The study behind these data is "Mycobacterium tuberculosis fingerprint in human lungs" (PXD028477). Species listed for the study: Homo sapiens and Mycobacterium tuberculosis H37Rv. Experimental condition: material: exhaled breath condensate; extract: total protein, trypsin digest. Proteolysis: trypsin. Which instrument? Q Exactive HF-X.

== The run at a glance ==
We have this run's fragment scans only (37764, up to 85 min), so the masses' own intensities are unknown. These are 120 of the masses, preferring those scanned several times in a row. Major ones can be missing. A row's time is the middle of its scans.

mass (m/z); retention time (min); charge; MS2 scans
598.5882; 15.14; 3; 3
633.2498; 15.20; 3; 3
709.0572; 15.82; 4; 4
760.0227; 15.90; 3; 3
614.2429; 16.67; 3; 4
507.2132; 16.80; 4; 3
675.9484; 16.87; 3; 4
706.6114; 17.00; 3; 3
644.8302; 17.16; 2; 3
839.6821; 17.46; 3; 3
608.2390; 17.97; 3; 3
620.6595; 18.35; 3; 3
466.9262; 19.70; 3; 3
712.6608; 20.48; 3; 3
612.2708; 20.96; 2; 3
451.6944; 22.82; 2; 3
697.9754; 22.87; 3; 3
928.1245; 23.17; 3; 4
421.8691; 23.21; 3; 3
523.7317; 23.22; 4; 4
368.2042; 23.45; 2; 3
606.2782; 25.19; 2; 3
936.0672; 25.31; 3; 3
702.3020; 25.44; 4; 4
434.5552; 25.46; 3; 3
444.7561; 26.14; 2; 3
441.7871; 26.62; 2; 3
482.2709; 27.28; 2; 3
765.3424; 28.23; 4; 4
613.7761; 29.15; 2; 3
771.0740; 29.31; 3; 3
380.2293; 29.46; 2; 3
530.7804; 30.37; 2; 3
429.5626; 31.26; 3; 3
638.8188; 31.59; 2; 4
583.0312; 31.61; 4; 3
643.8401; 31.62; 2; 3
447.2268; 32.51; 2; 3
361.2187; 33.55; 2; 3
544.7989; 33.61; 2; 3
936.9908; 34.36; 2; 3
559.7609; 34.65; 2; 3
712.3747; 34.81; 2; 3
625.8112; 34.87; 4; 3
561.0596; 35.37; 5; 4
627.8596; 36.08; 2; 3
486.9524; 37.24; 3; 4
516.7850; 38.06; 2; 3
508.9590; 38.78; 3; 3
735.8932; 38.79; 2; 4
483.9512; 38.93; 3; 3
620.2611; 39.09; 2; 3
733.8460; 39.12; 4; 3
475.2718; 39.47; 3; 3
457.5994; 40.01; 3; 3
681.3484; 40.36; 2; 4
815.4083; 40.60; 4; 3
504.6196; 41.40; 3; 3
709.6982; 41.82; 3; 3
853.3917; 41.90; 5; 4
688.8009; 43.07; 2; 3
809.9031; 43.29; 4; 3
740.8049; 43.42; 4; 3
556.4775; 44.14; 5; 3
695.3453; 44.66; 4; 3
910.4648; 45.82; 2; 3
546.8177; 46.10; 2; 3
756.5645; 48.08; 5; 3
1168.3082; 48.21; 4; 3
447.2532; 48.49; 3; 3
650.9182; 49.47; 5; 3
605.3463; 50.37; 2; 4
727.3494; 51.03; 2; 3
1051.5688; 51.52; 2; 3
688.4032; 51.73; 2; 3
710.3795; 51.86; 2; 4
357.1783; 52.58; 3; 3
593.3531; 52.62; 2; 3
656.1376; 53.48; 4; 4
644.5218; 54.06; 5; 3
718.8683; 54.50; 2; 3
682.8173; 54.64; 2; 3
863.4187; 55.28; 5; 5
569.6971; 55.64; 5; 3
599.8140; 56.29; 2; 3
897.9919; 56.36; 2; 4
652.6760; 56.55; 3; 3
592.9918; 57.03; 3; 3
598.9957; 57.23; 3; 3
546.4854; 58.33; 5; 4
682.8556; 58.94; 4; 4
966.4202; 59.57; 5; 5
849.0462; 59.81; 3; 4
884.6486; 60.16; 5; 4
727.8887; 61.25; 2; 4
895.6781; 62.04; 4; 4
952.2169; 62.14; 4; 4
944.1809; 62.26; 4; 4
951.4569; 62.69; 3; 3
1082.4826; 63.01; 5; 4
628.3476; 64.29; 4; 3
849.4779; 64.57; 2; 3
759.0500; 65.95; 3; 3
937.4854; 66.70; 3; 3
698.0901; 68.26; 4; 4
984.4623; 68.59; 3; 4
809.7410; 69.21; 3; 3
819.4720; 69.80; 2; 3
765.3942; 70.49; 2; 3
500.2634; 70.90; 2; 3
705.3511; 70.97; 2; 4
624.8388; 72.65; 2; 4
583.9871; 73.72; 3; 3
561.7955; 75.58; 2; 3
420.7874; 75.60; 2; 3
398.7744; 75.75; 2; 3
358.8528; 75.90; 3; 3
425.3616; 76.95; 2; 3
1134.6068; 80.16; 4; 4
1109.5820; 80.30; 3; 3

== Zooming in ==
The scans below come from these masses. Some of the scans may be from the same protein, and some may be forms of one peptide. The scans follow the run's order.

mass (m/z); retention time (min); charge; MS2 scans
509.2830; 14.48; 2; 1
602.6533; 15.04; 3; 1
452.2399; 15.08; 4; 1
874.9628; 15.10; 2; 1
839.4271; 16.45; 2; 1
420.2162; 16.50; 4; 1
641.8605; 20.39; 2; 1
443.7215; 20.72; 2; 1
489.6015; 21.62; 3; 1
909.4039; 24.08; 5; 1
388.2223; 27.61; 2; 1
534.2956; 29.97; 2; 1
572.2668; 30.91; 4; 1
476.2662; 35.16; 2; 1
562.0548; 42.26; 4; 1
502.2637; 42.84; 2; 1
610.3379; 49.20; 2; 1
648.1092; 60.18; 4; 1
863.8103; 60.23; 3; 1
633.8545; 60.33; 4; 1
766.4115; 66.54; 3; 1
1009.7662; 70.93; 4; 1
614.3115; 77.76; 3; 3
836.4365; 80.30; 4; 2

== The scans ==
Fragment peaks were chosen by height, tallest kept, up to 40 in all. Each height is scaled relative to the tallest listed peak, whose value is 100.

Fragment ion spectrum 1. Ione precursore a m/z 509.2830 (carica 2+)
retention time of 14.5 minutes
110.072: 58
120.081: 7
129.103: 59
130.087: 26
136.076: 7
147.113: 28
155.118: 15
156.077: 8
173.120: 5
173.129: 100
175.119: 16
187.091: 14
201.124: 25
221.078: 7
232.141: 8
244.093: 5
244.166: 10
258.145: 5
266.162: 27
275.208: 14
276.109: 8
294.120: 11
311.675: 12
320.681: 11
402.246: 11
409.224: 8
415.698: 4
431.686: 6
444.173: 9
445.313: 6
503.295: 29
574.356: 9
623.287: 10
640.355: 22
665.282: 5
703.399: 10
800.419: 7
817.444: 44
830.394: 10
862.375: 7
Putative peptide: SLNEEAVKK (0.99)
From: Alpha-2-macroglobulin (A2M, P01023)
Interpreted peaks: {"147.11": "y1 +K", "275.21": "y2 +K", "445.31": "y4 +AV", "574.36": "y5 +E", "703.40": "y6 +E", "817.44": "y7 +N", "409.22": "y7++", "201.12": "b2 +SL", "129.10": "y1-H2O", "130.09": "y1-NH3", "800.42": "y7-NH3", "173.13": "a2", "244.09": "NE internal", "444.17": "NEEA internal"}

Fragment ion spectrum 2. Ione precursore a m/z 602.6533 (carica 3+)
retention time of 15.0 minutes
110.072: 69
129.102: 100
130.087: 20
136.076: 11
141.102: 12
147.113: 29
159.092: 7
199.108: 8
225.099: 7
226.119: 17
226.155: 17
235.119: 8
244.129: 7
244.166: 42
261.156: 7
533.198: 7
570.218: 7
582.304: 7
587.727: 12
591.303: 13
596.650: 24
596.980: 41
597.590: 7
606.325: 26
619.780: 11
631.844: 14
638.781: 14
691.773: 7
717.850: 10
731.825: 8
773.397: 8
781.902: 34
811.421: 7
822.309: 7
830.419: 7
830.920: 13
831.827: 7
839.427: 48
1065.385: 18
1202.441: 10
Putative peptide: KDNSVH[Carbamidomethyl]WERPQKPK (0.15); KDNSVHWERPQK[Carbamidomethyl]PK (0.15); KDNSVHWE[Carbamidomethyl]RPQKPK (0.05)
Same sequence; the site is what is uncertain.
From: Alpha-2-macroglobulin (A2M, P01023), if the peptide is right
Interpreted peaks (best match): {"147.11": "y1 +K", "244.17": "y2 +P", "631.84": "y9++", "839.43": "y13++", "244.13": "b2 +KD", "717.85": "b11++", "781.90": "b12++ +K", "830.42": "b13++ +P", "129.10": "y1-H2O", "130.09": "y1-NH3", "226.16": "y2-H2O", "773.40": "y12-NH3++", "830.92": "y13-NH3++", "226.12": "b2-H2O", "596.65": "precursor-H2O+++", "596.98": "precursor-NH3+++", "110.07": "Imm-H", "159.09": "Imm-W"}

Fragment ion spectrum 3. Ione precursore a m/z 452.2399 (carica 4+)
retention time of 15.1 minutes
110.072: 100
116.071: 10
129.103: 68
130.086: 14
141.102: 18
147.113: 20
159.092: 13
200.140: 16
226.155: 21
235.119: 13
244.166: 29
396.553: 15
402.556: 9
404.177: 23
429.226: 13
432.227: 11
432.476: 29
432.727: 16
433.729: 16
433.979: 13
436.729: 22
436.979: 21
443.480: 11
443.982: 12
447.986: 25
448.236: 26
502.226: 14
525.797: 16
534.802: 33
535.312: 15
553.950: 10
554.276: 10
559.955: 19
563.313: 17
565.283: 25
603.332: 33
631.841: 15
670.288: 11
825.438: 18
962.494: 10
Putative peptide: K[Carbamidomethyl]DNSVHWERPQKPK (0.20); KDNSVHWERPQK[Carbamidomethyl]PK (0.05); [Carbamidomethyl]-KDNSVHWERPQKPK (0.05)
Same sequence; the site is what is uncertain.
From: Alpha-2-macroglobulin (A2M, P01023), if the peptide is right
Interpreted peaks (best match): {"147.11": "y1 +K", "244.17": "y2 +P", "534.80": "y8++", "603.33": "y9++ +H", "402.56": "y9+++", "502.23": "b4", "553.95": "b13+++", "129.10": "y1-H2O", "130.09": "y1-NH3", "226.16": "y2-H2O", "525.80": "y8-H2O++", "447.99": "precursor-NH3++++", "110.07": "Imm-H", "159.09": "Imm-W", "448.24": "precursor-NH3++++ M+1"}

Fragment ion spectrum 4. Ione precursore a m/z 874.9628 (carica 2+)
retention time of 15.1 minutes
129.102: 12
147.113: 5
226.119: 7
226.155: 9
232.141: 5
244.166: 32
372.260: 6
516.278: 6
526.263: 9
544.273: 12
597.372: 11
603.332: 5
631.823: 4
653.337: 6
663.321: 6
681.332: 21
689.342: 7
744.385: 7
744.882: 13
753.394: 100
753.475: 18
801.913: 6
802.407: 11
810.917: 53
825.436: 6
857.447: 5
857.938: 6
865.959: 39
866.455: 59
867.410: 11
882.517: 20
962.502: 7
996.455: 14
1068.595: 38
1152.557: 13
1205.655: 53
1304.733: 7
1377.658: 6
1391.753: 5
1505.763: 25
Putative peptide: KDNSVHWERPQKPK (0.99)
From: Alpha-2-macroglobulin (A2M, P01023)
Interpreted peaks: {"147.11": "y1 +K", "244.17": "y2 +P", "372.26": "y3 +K", "597.37": "y5 +PQ", "753.48": "y6 +R", "882.52": "y7 +E", "1068.60": "y8 +W", "1205.66": "y9 +H", "603.33": "y9++", "1304.73": "y10 +V", "1391.75": "y11 +S", "810.92": "y13++ +DN", "544.27": "b5", "681.33": "b6 +H", "867.41": "b7 +W", "996.46": "b8 +E", "1152.56": "b9 +R", "1377.66": "b11 +PQ", "689.34": "b11++", "1505.76": "b12 +K", "801.91": "b13++ +P", "129.10": "y1-H2O", "226.16": "y2-H2O", "802.41": "y13-NH3++", "226.12": "b2-H2O", "526.26": "b5-H2O", "663.32": "b6-H2O", "744.39": "b12-H2O++", "516.28": "a5", "653.34": "a6", "865.96": "precursor-H2O++", "866.46": "precursor-NH3++"}

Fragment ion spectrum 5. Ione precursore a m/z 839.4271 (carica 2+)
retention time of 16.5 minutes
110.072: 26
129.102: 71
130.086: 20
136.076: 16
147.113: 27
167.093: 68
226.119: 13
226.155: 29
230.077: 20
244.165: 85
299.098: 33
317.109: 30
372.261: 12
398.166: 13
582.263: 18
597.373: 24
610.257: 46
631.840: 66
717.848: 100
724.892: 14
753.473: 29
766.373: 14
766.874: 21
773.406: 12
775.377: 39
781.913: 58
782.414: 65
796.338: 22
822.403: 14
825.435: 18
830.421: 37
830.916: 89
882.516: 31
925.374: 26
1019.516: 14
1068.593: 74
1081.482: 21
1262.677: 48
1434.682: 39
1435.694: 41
Relative to scan 4, the neutral mass is about 71.07 Da lighter. Shared peaks include scan 4's y1, y2, y3, y5, y6, y7 and y8. Moved by the same mass: that scan's b6 to 610.26 (b5 here), b7 to 796.34 (b6 here), b8 to 925.37 (b7 here), b9 to 1081.48 (b8 here), b12 to 1434.68 (b11 here).
Putative peptide: DNSVH[Carbamidomethyl]WERPQKPK (0.90)
From: Alpha-2-macroglobulin (A2M, P01023)
Interpreted peaks: {"147.11": "y1 +K", "244.17": "y2 +P", "372.26": "y3 +K", "597.37": "y5 +PQ", "753.47": "y6 +R", "882.52": "y7 +E", "1068.59": "y8 +W", "1262.68": "y9 +H[Carbamidomethyl]", "631.84": "y9++", "724.89": "y11++ +SV", "781.91": "y12++ +N", "230.08": "b2 +DN", "317.11": "b3 +S", "610.26": "b5 +VH[Carbamidomethyl]", "796.34": "b6 +W", "925.37": "b7 +E", "1081.48": "b8 +R", "1434.68": "b11 +PQK", "717.85": "b11++", "766.37": "b12++ +P", "129.10": "y1-H2O", "130.09": "y1-NH3", "226.16": "y2-H2O", "773.41": "y12-NH3++", "299.10": "b3-H2O", "398.17": "b4-H2O", "582.26": "a5", "830.42": "precursor-H2O++", "830.92": "precursor-NH3++", "226.12": "PQ internal", "110.07": "Imm-H", "766.87": "b12++ M+1", "782.41": "y12++ M+1", "1435.69": "b11 M+1"}

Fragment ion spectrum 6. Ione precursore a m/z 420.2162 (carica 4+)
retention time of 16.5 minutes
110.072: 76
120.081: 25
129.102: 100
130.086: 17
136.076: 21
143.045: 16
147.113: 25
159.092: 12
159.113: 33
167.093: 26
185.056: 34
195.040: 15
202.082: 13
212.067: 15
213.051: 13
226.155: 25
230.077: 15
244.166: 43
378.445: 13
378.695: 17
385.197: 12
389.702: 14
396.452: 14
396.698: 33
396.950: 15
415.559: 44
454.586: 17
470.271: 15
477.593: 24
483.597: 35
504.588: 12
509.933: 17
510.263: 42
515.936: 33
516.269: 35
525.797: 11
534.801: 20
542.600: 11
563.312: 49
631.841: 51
Same neutral mass as scan 5, in a different charge state and at about the same time. A modification may sit on another residue here, which would move the fragments between the two sites. Shared peaks include that scan's b2, y1, y2 and y9++.
Putative peptide: DNSVHWERPQK[Carbamidomethyl]PK (0.65); DNSVHWE[Carbamidomethyl]RPQKPK (0.05)
Same sequence; the site is what is uncertain.
From: Alpha-2-macroglobulin (A2M, P01023), if the peptide is right
Interpreted peaks (best match): {"147.11": "y1 +K", "244.17": "y2 +P", "470.27": "y7++", "563.31": "y8++ +W", "631.84": "y9++ +H", "454.59": "y10+++ +V", "483.60": "y11+++ +S", "230.08": "b2 +DN", "129.10": "y1-H2O", "130.09": "y1-NH3", "226.16": "y2-H2O", "212.07": "b2-H2O", "213.05": "b2-NH3", "202.08": "a2", "110.07": "Imm-H", "159.09": "Imm-W"}

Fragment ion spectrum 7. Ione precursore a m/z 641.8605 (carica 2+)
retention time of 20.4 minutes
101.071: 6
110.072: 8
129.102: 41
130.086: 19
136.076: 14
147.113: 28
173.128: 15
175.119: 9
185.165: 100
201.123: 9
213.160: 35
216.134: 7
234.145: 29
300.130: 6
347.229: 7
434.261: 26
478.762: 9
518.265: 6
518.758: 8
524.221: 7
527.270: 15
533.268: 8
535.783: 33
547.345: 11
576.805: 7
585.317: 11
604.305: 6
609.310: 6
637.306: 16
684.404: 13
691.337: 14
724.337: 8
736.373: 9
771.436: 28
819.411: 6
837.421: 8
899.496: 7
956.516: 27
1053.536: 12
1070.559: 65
Putative peptide: LVNGQSHISLSK (0.99)
From: Complement C4-B (C4B, P0C0L5) (or a close relative)
Interpreted peaks: {"147.11": "y1 +K", "234.15": "y2 +S", "347.23": "y3 +L", "434.26": "y4 +S", "547.35": "y5 +I", "684.40": "y6 +H", "771.44": "y7 +S", "899.50": "y8 +Q", "956.52": "y9 +G", "478.76": "y9++", "1070.56": "y10 +N", "535.78": "y10++", "585.32": "y11++ +V", "213.16": "b2 +LV", "736.37": "b7", "129.10": "y1-H2O", "130.09": "y1-NH3", "216.13": "y2-H2O", "1053.54": "y10-NH3", "527.27": "y10-NH3++", "576.81": "y11-NH3++", "185.17": "a2", "173.13": "IS-CO internal", "201.12": "IS internal", "300.13": "NGQ internal", "101.07": "Imm-Q", "110.07": "Imm-H"}

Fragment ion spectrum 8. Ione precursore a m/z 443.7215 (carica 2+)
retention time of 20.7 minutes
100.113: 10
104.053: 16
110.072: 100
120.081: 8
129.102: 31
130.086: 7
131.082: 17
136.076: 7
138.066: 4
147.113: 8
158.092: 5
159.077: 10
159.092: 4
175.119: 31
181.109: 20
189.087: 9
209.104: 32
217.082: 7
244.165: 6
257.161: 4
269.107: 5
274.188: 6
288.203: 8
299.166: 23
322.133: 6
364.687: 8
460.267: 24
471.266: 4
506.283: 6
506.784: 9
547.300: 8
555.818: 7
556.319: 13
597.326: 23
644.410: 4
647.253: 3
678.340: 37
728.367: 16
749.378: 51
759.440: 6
Putative peptide: SAMHWVR (0.99)
From: Immunoglobulin heavy variable 3-73 (IGHV3-73, A0A0B4J1V6)
Interpreted peaks: {"175.12": "y1 +R", "274.19": "y2 +V", "460.27": "y3 +W", "597.33": "y4 +H", "299.17": "y4++", "728.37": "y5 +M", "364.69": "y5++", "159.08": "b2 +SA", "158.09": "y1-NH3", "257.16": "y2-NH3", "131.08": "a2", "269.11": "MH internal", "104.05": "Imm-M", "110.07": "Imm-H", "159.09": "Imm-W"}

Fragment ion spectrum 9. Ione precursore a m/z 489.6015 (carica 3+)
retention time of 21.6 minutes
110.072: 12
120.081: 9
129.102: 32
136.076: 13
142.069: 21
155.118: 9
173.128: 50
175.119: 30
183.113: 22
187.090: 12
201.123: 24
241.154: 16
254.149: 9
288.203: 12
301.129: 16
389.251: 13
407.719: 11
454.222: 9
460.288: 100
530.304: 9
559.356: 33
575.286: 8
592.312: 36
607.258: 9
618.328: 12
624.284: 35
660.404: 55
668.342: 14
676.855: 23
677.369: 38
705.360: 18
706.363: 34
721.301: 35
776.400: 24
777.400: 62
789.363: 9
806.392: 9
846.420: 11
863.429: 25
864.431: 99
Putative peptide: IC[Carbamidomethyl]GRAFTTKGNLK with an M+1 precursor (0.50)
From: Sal-like protein 1 (SALL1, Q9NSC2) (or a close relative), if the peptide is right
Interpreted peaks: {"559.36": "y5", "660.40": "y6 +T", "676.86": "y12++", "705.36": "b6", "806.39": "b7 +T", "454.22": "b8++ +T", "129.10": "y1-H2O", "668.34": "y12-NH3++", "789.36": "b7-NH3", "120.08": "Imm-F", "706.36": "b6 M+1"}

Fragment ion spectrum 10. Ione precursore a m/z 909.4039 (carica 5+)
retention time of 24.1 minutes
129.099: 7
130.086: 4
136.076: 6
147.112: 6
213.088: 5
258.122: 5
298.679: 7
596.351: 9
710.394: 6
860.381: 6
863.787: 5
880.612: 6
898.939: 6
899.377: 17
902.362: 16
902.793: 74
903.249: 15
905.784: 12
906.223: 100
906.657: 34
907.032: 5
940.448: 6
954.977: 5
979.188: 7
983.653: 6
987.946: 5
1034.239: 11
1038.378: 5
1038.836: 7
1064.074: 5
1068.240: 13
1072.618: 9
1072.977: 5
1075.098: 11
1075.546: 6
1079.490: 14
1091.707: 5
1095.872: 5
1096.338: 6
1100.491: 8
Putative peptide: none found

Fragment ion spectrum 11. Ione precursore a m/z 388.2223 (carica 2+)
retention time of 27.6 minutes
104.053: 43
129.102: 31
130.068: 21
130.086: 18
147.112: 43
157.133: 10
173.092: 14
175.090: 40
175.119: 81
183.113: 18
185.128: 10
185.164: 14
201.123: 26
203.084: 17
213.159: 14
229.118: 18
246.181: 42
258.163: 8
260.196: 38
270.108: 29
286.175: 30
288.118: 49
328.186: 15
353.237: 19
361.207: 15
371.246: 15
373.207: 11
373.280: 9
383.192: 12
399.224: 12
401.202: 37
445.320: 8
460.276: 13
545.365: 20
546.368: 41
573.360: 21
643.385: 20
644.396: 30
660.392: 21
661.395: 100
Putative peptide: MAIVDVK (0.99)
From: Alpha-2-macroglobulin (A2M, P01023)
Interpreted peaks: {"147.11": "y1 +K", "246.18": "y2 +V", "361.21": "y3 +D", "460.28": "y4 +V", "573.36": "y5 +I", "644.40": "y6 +A", "203.08": "b2 +MA", "129.10": "y1-H2O", "130.09": "y1-NH3", "175.09": "a2", "328.19": "IVD internal", "399.22": "AIVD internal", "104.05": "Imm-M"}

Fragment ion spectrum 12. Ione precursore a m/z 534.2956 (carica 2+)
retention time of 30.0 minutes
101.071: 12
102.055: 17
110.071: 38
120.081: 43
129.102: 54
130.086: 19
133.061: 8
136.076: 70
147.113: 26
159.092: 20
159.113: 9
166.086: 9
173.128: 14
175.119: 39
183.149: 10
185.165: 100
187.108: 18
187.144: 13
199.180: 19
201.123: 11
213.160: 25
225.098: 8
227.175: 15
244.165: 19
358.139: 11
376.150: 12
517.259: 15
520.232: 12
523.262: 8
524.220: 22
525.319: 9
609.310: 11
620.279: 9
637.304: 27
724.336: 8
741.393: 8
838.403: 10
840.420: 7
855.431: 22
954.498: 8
Relative to scan 7, this peptide measures about 215.13 Da lighter. Recurring here: that scan's b2. Shifted by that mass: that scan's y9 to 741.39 (y7 here), y10 to 855.43 (y8 here).
Putative peptide: LVNGQSHISL (0.80)
From: Complement C4-B (C4B, P0C0L5) (or a close relative), if the peptide is right
Interpreted peaks: {"741.39": "y7", "855.43": "y8 +N", "954.50": "y9 +V", "213.16": "b2 +LV", "201.12": "y2-H2O", "838.40": "y8-NH3", "185.17": "a2", "101.07": "Imm-Q", "110.07": "Imm-H"}

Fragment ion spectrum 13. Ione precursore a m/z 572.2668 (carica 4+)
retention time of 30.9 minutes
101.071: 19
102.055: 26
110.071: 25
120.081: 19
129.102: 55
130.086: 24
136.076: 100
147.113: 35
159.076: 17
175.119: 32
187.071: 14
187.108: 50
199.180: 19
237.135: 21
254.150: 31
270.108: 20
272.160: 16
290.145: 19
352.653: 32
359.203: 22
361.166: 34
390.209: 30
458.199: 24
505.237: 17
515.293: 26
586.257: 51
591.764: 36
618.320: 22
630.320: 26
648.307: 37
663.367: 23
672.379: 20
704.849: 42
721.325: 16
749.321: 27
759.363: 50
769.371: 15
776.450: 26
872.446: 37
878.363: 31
Putative peptide: TFM[Oxidation]IDEILSKETC[Carbamidomethyl]DYFEK with an M+1 precursor (0.35); TQPPEEETLSQAPESEEEQK (0.15)
Another sequence also explains some of the peaks.
From: Homeobox protein BarH-like 2 (BARX2, Q9UMQ3), if the peptide is right
Interpreted peaks (best match): {"147.11": "y1 +K", "129.10": "y1-H2O", "130.09": "y1-NH3", "102.06": "Imm-E", "120.08": "Imm-F", "136.08": "Imm-Y"}

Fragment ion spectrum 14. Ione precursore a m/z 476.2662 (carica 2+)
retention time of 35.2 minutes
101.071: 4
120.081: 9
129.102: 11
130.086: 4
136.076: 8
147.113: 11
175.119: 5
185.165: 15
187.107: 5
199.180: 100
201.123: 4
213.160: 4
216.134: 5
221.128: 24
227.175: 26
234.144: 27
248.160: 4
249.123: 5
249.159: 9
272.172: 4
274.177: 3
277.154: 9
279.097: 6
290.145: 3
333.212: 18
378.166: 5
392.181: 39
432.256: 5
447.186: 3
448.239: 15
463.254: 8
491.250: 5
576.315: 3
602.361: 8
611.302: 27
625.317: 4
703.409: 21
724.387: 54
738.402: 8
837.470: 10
Putative peptide: TFTGLSGLR (0.75)
From: Insulin-like growth factor-binding protein complex acid labile subunit (IGFALS, P35858), if the peptide is right
Interpreted peaks: {"175.12": "y1 +R", "432.26": "y4 +SGL", "602.36": "y6 +GL", "703.41": "y7 +T", "249.12": "b2 +TF", "221.13": "a2", "120.08": "Imm-F"}

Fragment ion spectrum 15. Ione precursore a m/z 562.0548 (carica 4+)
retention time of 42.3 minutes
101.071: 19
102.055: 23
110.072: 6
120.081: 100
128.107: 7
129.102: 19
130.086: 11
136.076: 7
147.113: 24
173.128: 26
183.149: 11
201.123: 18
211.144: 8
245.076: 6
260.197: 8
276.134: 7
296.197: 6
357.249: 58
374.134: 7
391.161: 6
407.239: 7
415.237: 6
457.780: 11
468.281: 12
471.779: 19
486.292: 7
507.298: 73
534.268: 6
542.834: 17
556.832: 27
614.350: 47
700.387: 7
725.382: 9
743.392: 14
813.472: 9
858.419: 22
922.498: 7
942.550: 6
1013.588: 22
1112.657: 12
Putative peptide: VTIALHHGLAVFQDEGAEPLK (0.99)
From: Complement C4-B (C4B, P0C0L5) (or a close relative)
Interpreted peaks: {"147.11": "y1 +K", "260.20": "y2 +L", "357.25": "y3 +P", "486.29": "y4 +E", "614.35": "y6 +GA", "743.39": "y7 +E", "858.42": "y8 +D", "201.12": "b2 +VT", "415.24": "b8++", "942.55": "b9 +L", "471.78": "b9++", "1013.59": "b10 +A", "507.30": "b10++", "1112.66": "b11 +V", "556.83": "b11++", "129.10": "y1-H2O", "130.09": "y1-NH3", "468.28": "y4-H2O", "725.38": "y7-H2O", "296.20": "b3-H2O", "173.13": "a2", "183.15": "PL-CO internal", "211.14": "PL internal", "245.08": "DE internal", "276.13": "FQ internal", "391.16": "FQD internal", "101.07": "Imm-Q", "102.06": "Imm-E", "110.07": "Imm-H", "120.08": "Imm-F"}

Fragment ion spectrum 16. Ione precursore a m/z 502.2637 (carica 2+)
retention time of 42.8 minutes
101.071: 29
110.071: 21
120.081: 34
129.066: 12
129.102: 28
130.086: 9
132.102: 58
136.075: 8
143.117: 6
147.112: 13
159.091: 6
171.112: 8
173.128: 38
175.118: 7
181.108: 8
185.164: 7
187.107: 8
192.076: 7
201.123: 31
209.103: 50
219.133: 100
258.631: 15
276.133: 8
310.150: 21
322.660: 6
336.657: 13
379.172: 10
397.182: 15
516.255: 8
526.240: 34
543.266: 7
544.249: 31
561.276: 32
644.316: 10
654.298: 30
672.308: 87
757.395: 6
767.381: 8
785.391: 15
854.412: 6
Putative peptide: AHTSFQISL (0.99)
From: Alpha-2-macroglobulin (A2M, P01023) (or a close relative)
Interpreted peaks: {"132.10": "y1 +L", "219.13": "y2 +S", "209.10": "b2 +AH", "310.15": "b3 +T", "397.18": "b4 +S", "544.25": "b5 +F", "672.31": "b6 +Q", "336.66": "b6++", "785.39": "b7 +I", "201.12": "y2-H2O", "379.17": "b4-H2O", "526.24": "b5-H2O", "654.30": "b6-H2O", "767.38": "b7-H2O", "854.41": "b8-H2O", "181.11": "a2", "516.26": "a5", "644.32": "a6", "757.40": "a7", "276.13": "FQ internal", "101.07": "Imm-Q", "110.07": "Imm-H", "120.08": "Imm-F"}

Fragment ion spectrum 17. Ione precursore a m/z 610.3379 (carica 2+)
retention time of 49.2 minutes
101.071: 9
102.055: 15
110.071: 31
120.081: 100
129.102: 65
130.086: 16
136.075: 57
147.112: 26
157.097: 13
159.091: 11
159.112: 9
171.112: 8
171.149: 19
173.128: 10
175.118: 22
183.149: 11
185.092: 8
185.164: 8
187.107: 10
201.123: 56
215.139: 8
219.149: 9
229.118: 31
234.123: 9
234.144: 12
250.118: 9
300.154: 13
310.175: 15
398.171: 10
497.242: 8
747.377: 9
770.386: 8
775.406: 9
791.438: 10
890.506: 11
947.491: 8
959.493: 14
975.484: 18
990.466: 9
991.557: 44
Putative peptide: VETVDRFQIL (0.75)
From: Complement C4-B (C4B, P0C0L5) (or a close relative), if the peptide is right
Interpreted peaks: {"791.44": "y6", "890.51": "y7 +V", "991.56": "y8 +T", "229.12": "b2 +VE", "975.48": "b8", "201.12": "a2", "947.49": "a8", "101.07": "Imm-Q", "102.06": "Imm-E", "120.08": "Imm-F"}

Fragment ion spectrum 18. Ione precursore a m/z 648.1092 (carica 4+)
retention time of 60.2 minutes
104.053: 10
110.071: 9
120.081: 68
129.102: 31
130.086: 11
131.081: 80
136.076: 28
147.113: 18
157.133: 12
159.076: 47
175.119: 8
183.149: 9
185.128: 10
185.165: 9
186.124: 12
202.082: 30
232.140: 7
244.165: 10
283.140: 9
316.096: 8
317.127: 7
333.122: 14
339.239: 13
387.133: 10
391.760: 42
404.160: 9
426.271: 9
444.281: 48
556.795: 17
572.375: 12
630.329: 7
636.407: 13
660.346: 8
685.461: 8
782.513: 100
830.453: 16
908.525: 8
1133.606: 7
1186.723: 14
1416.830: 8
Putative peptide: SASNMAIVDVK[Carbamidomethyl]MVSGFIPLKPTVK (0.35)
From: Alpha-2-macroglobulin (A2M, P01023), if the peptide is right
Interpreted peaks: {"147.11": "y1 +K", "444.28": "y4 +PTV", "572.38": "y5 +K", "685.46": "y6 +L", "782.51": "y7 +P", "391.76": "y7++", "1186.72": "y11", "1416.83": "y13 +MV", "908.53": "y16++ +DVK[Carbamidomethyl]", "159.08": "b2 +SA", "129.10": "y1-H2O", "130.09": "y1-NH3", "426.27": "y4-H2O", "131.08": "a2", "157.13": "AI-CO internal", "185.13": "AI internal", "202.08": "SN internal", "317.13": "NMA internal", "333.12": "SNM internal", "339.24": "PLK internal", "404.16": "ASNM internal", "636.41": "PLKPTV internal", "104.05": "Imm-M", "120.08": "Imm-F"}

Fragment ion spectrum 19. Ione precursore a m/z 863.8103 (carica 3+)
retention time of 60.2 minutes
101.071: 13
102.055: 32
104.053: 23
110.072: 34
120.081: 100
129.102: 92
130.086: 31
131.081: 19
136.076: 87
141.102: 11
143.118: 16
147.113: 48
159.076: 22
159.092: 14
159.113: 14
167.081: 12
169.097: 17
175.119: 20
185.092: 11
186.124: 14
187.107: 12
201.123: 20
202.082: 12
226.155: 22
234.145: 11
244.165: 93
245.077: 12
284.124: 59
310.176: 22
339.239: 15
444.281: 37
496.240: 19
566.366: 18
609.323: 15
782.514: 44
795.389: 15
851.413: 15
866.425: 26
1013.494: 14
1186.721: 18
Putative peptide: SASNMAIVDVK[Carbamidomethyl]MVSGFIPLKPTVK (0.30)
From: Alpha-2-macroglobulin (A2M, P01023), if the peptide is right
Interpreted peaks: {"147.11": "y1 +K", "444.28": "y4 +PTV", "782.51": "y7 +PLK", "1186.72": "y11", "159.08": "b2 +SA", "129.10": "y1-H2O", "130.09": "y1-NH3", "131.08": "a2", "339.24": "PLK internal", "104.05": "Imm-M", "120.08": "Imm-F"}

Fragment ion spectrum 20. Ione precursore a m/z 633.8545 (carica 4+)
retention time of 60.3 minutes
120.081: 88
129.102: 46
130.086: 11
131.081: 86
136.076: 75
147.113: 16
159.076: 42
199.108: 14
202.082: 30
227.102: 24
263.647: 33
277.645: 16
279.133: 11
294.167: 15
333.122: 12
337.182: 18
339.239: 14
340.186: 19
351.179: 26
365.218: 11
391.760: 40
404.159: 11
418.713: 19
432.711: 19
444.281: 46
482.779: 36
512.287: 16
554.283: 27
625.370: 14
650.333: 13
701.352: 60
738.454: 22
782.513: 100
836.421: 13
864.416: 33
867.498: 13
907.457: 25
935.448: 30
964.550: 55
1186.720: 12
Putative peptide: SASNMAIVDVKMVSGFIPLKPTVK (0.60)
From: Alpha-2-macroglobulin (A2M, P01023), if the peptide is right
Interpreted peaks: {"147.11": "y1 +K", "444.28": "y4 +PTV", "782.51": "y7 +PLK", "391.76": "y7++", "1186.72": "y11", "159.08": "b2 +SA", "129.10": "y1-H2O", "130.09": "y1-NH3", "131.08": "a2", "333.12": "SNM internal", "339.24": "PLK internal", "404.16": "ASNM internal", "120.08": "Imm-F"}

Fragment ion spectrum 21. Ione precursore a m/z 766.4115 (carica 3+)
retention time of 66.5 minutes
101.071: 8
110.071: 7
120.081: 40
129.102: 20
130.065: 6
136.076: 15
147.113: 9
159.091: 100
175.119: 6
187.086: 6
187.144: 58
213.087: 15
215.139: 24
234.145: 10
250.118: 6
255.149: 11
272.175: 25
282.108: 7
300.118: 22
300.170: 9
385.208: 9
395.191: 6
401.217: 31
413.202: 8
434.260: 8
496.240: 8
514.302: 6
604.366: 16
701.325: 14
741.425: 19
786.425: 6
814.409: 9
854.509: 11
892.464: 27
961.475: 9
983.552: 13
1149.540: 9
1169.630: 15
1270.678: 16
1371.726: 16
Putative peptide: TLWLPDSLTTWEIHGLSLSK (0.99)
From: Complement C4-B (C4B, P0C0L5) (or a close relative)
Interpreted peaks: {"147.11": "y1 +K", "234.15": "y2 +S", "434.26": "y4 +SL", "604.37": "y6 +GL", "741.43": "y7 +H", "854.51": "y8 +I", "983.55": "y9 +E", "1169.63": "y10 +W", "1270.68": "y11 +T", "1371.73": "y12 +T", "786.43": "y14++ +SL", "892.46": "y16++ +PD", "215.14": "b2 +TL", "401.22": "b3 +W", "514.30": "b4 +L", "129.10": "y1-H2O", "187.14": "a2", "213.09": "PD internal", "272.18": "LW-CO internal", "282.11": "PDS-H2O internal", "300.12": "PDS internal", "300.17": "LW internal", "413.20": "LPDS internal", "110.07": "Imm-H", "159.09": "Imm-W"}

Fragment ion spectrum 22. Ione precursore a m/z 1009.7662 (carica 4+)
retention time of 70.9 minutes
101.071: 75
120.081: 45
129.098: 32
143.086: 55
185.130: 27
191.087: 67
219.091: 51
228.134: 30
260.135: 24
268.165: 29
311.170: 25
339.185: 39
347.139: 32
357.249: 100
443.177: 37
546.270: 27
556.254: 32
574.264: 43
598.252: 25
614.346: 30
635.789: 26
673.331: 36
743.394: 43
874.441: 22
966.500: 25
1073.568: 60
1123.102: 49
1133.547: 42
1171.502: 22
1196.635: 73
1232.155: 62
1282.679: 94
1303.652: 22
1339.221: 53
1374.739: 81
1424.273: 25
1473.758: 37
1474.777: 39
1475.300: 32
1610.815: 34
Relative to scan 15, the neutral mass is about 1790.85 Da heavier. Recurring here: scan 15's y3, y6 and y7.
Putative peptide: SMQGGLVGNDETVALTAFVTIALHHGLAVFQDEGAEPLK (0.99)
From: Complement C4-B (C4B, P0C0L5) (or a close relative)
Interpreted peaks: {"357.25": "y3 +PLK", "614.35": "y6 +GAE", "743.39": "y7 +E", "1133.55": "y10 +FQD", "1303.65": "y12 +AV", "1473.76": "y14 +GL", "1610.82": "y15 +H", "874.44": "y16++ +H", "966.50": "y18++ +AL", "1073.57": "y20++ +TI", "1123.10": "y21++ +V", "1196.64": "y22++ +F", "1232.16": "y23++ +A", "1282.68": "y24++ +T", "1339.22": "y25++ +L", "1374.74": "y26++ +A", "1424.27": "y27++ +V", "347.14": "b3 +SMQ", "574.26": "b6 +GGL", "673.33": "b7 +V", "556.25": "b6-H2O", "1171.50": "b12-H2O", "191.09": "a2", "546.27": "a6", "185.13": "AL internal", "228.13": "GGL internal", "101.07": "Imm-Q", "120.08": "Imm-F"}

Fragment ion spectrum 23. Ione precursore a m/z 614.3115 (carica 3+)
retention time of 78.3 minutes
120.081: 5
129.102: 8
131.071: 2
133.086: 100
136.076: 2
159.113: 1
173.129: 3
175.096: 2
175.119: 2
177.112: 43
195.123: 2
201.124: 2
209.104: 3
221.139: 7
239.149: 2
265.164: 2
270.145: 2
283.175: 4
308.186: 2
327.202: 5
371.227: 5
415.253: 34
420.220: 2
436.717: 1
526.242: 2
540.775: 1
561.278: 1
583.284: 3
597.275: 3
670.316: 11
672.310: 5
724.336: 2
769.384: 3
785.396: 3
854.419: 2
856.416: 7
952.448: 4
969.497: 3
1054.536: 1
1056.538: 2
Relative to scan 16, this peptide measures about 837.40 Da heavier. Recurring here: scan 16's b2, b6 and b7. Shifted by that mass: that scan's y1 to 969.50 (y9 here), y2 to 1056.54 (y10 here).
Putative peptide: AHTSFQISLSVSYTGSR (0.99)
From: Alpha-2-macroglobulin (A2M, P01023)
Interpreted peaks: {"175.12": "y1 +R", "420.22": "y4 +TGS", "583.28": "y5 +Y", "670.32": "y6 +S", "769.38": "y7 +V", "856.42": "y8 +S", "969.50": "y9 +L", "1056.54": "y10 +S", "209.10": "b2 +AH", "672.31": "b6", "785.40": "b7 +I", "436.72": "b8++ +S", "526.24": "b5-H2O", "854.42": "b8-H2O", "1054.54": "b10-H2O", "120.08": "Imm-F", "136.08": "Imm-Y"}

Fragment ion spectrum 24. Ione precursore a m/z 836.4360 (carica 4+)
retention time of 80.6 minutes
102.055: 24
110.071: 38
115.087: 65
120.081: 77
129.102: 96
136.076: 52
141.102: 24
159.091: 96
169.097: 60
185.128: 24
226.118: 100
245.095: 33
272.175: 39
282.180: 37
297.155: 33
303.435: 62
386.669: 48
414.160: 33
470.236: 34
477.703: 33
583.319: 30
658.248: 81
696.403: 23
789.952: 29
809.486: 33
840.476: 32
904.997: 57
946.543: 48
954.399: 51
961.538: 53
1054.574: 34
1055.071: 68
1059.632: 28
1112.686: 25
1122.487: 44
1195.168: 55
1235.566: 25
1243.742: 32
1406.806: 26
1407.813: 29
Putative peptide: NPSDPM[Oxidation]PQAPALWIETTAYALLHLLLHEGK (0.98)
From: Complement C4-B (C4B, P0C0L5) (or a close relative)
Interpreted peaks: {"470.24": "y4", "583.32": "y5 +L", "696.40": "y6 +L", "809.49": "y7 +L", "946.54": "y8 +H", "1059.63": "y9 +L", "1243.74": "y11 +AL", "1406.81": "y12 +Y", "789.95": "y14++ +TA", "840.48": "y15++ +T", "905.00": "y16++ +E", "961.54": "y17++ +I", "1054.57": "y18++ +W", "1195.17": "y21++ +PAL", "414.16": "b4", "658.25": "b6 +PM[Oxidation]", "954.40": "b9 +PQA", "1122.49": "b11 +PA", "1235.57": "b12 +L", "129.10": "y1-H2O", "141.10": "AP-CO internal", "169.10": "AP internal", "185.13": "AL internal", "226.12": "PQ internal", "245.10": "PM[Oxidation] internal", "282.18": "PAL internal", "297.16": "PQA internal", "102.06": "Imm-E", "110.07": "Imm-H", "136.08": "Imm-Y", "159.09": "Imm-W", "1055.07": "y18++ M+1", "1407.81": "y12 M+1"}

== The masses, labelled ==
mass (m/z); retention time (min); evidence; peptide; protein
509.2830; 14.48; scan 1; SLNEEAVKK; A2M
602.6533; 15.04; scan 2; KDNSVH[Carbamidomethyl]WERPQKPK (only a guess); A2M, if the peptide is right
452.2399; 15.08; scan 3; K[Carbamidomethyl]DNSVHWERPQKPK (only a guess); A2M, if the peptide is right
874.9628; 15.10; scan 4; KDNSVHWERPQKPK; A2M
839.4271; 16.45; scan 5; DNSVH[Carbamidomethyl]WERPQKPK; A2M
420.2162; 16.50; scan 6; DNSVHWERPQK[Carbamidomethyl]PK (uncertain); A2M, if the peptide is right
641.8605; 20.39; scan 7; LVNGQSHISLSK; C4B (or a close relative)
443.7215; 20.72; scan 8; SAMHWVR; IGHV3-73
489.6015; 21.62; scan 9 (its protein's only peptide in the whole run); IC[Carbamidomethyl]GRAFTTKGNLK with an M+1 precursor (uncertain); SALL1 (or a close relative), if the peptide is right (rests on one peptide)
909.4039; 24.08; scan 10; unknown; -
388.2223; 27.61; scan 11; MAIVDVK; A2M
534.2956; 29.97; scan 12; LVNGQSHISL (uncertain); C4B (or a close relative), if the peptide is right
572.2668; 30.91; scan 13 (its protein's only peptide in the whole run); TFM[Oxidation]IDEILSKETC[Carbamidomethyl]DYFEK with an M+1 precursor (only a guess); BARX2, if the peptide is right (rests on one peptide)
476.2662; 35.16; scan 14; TFTGLSGLR (uncertain); IGFALS, if the peptide is right
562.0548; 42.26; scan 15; VTIALHHGLAVFQDEGAEPLK; C4B (or a close relative)
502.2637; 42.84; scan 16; AHTSFQISL; A2M (or a close relative)
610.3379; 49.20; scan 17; VETVDRFQIL (uncertain); C4B (or a close relative), if the peptide is right
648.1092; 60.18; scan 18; SASNMAIVDVK[Carbamidomethyl]MVSGFIPLKPTVK (only a guess); A2M, if the peptide is right
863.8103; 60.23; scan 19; SASNMAIVDVK[Carbamidomethyl]MVSGFIPLKPTVK (only a guess); A2M, if the peptide is right
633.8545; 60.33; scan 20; SASNMAIVDVKMVSGFIPLKPTVK (uncertain); A2M, if the peptide is right
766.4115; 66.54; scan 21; TLWLPDSLTTWEIHGLSLSK; C4B (or a close relative)
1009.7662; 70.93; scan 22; SMQGGLVGNDETVALTAFVTIALHHGLAVFQDEGAEPLK; C4B (or a close relative)
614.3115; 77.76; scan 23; AHTSFQISLSVSYTGSR; A2M
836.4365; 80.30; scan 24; NPSDPM[Oxidation]PQAPALWIETTAYALLHLLLHEGK; C4B (or a close relative)

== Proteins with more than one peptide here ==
- Scans 1, 4, 5, 11, 16 and 23: 6 peptides of Alpha-2-macroglobulin (A2M, P01023). These scans cover residues 1169-1190, 1357-1373 and 1378-1384 of its 1474 residues. 1 of the peptides could also come from a close relative. Scans 2, 3, 6, 18, 19 and 20 may belong here too.
- Scans 7, 15, 21, 22 and 24: 5 peptides of Complement C4-B (C4B, P0C0L5). These scans cover residues 305-316, 796-815, 1127-1165 and 1249-1278 of its 1744 residues. Each could also come from a close relative. Scans 12 and 17 may belong here too.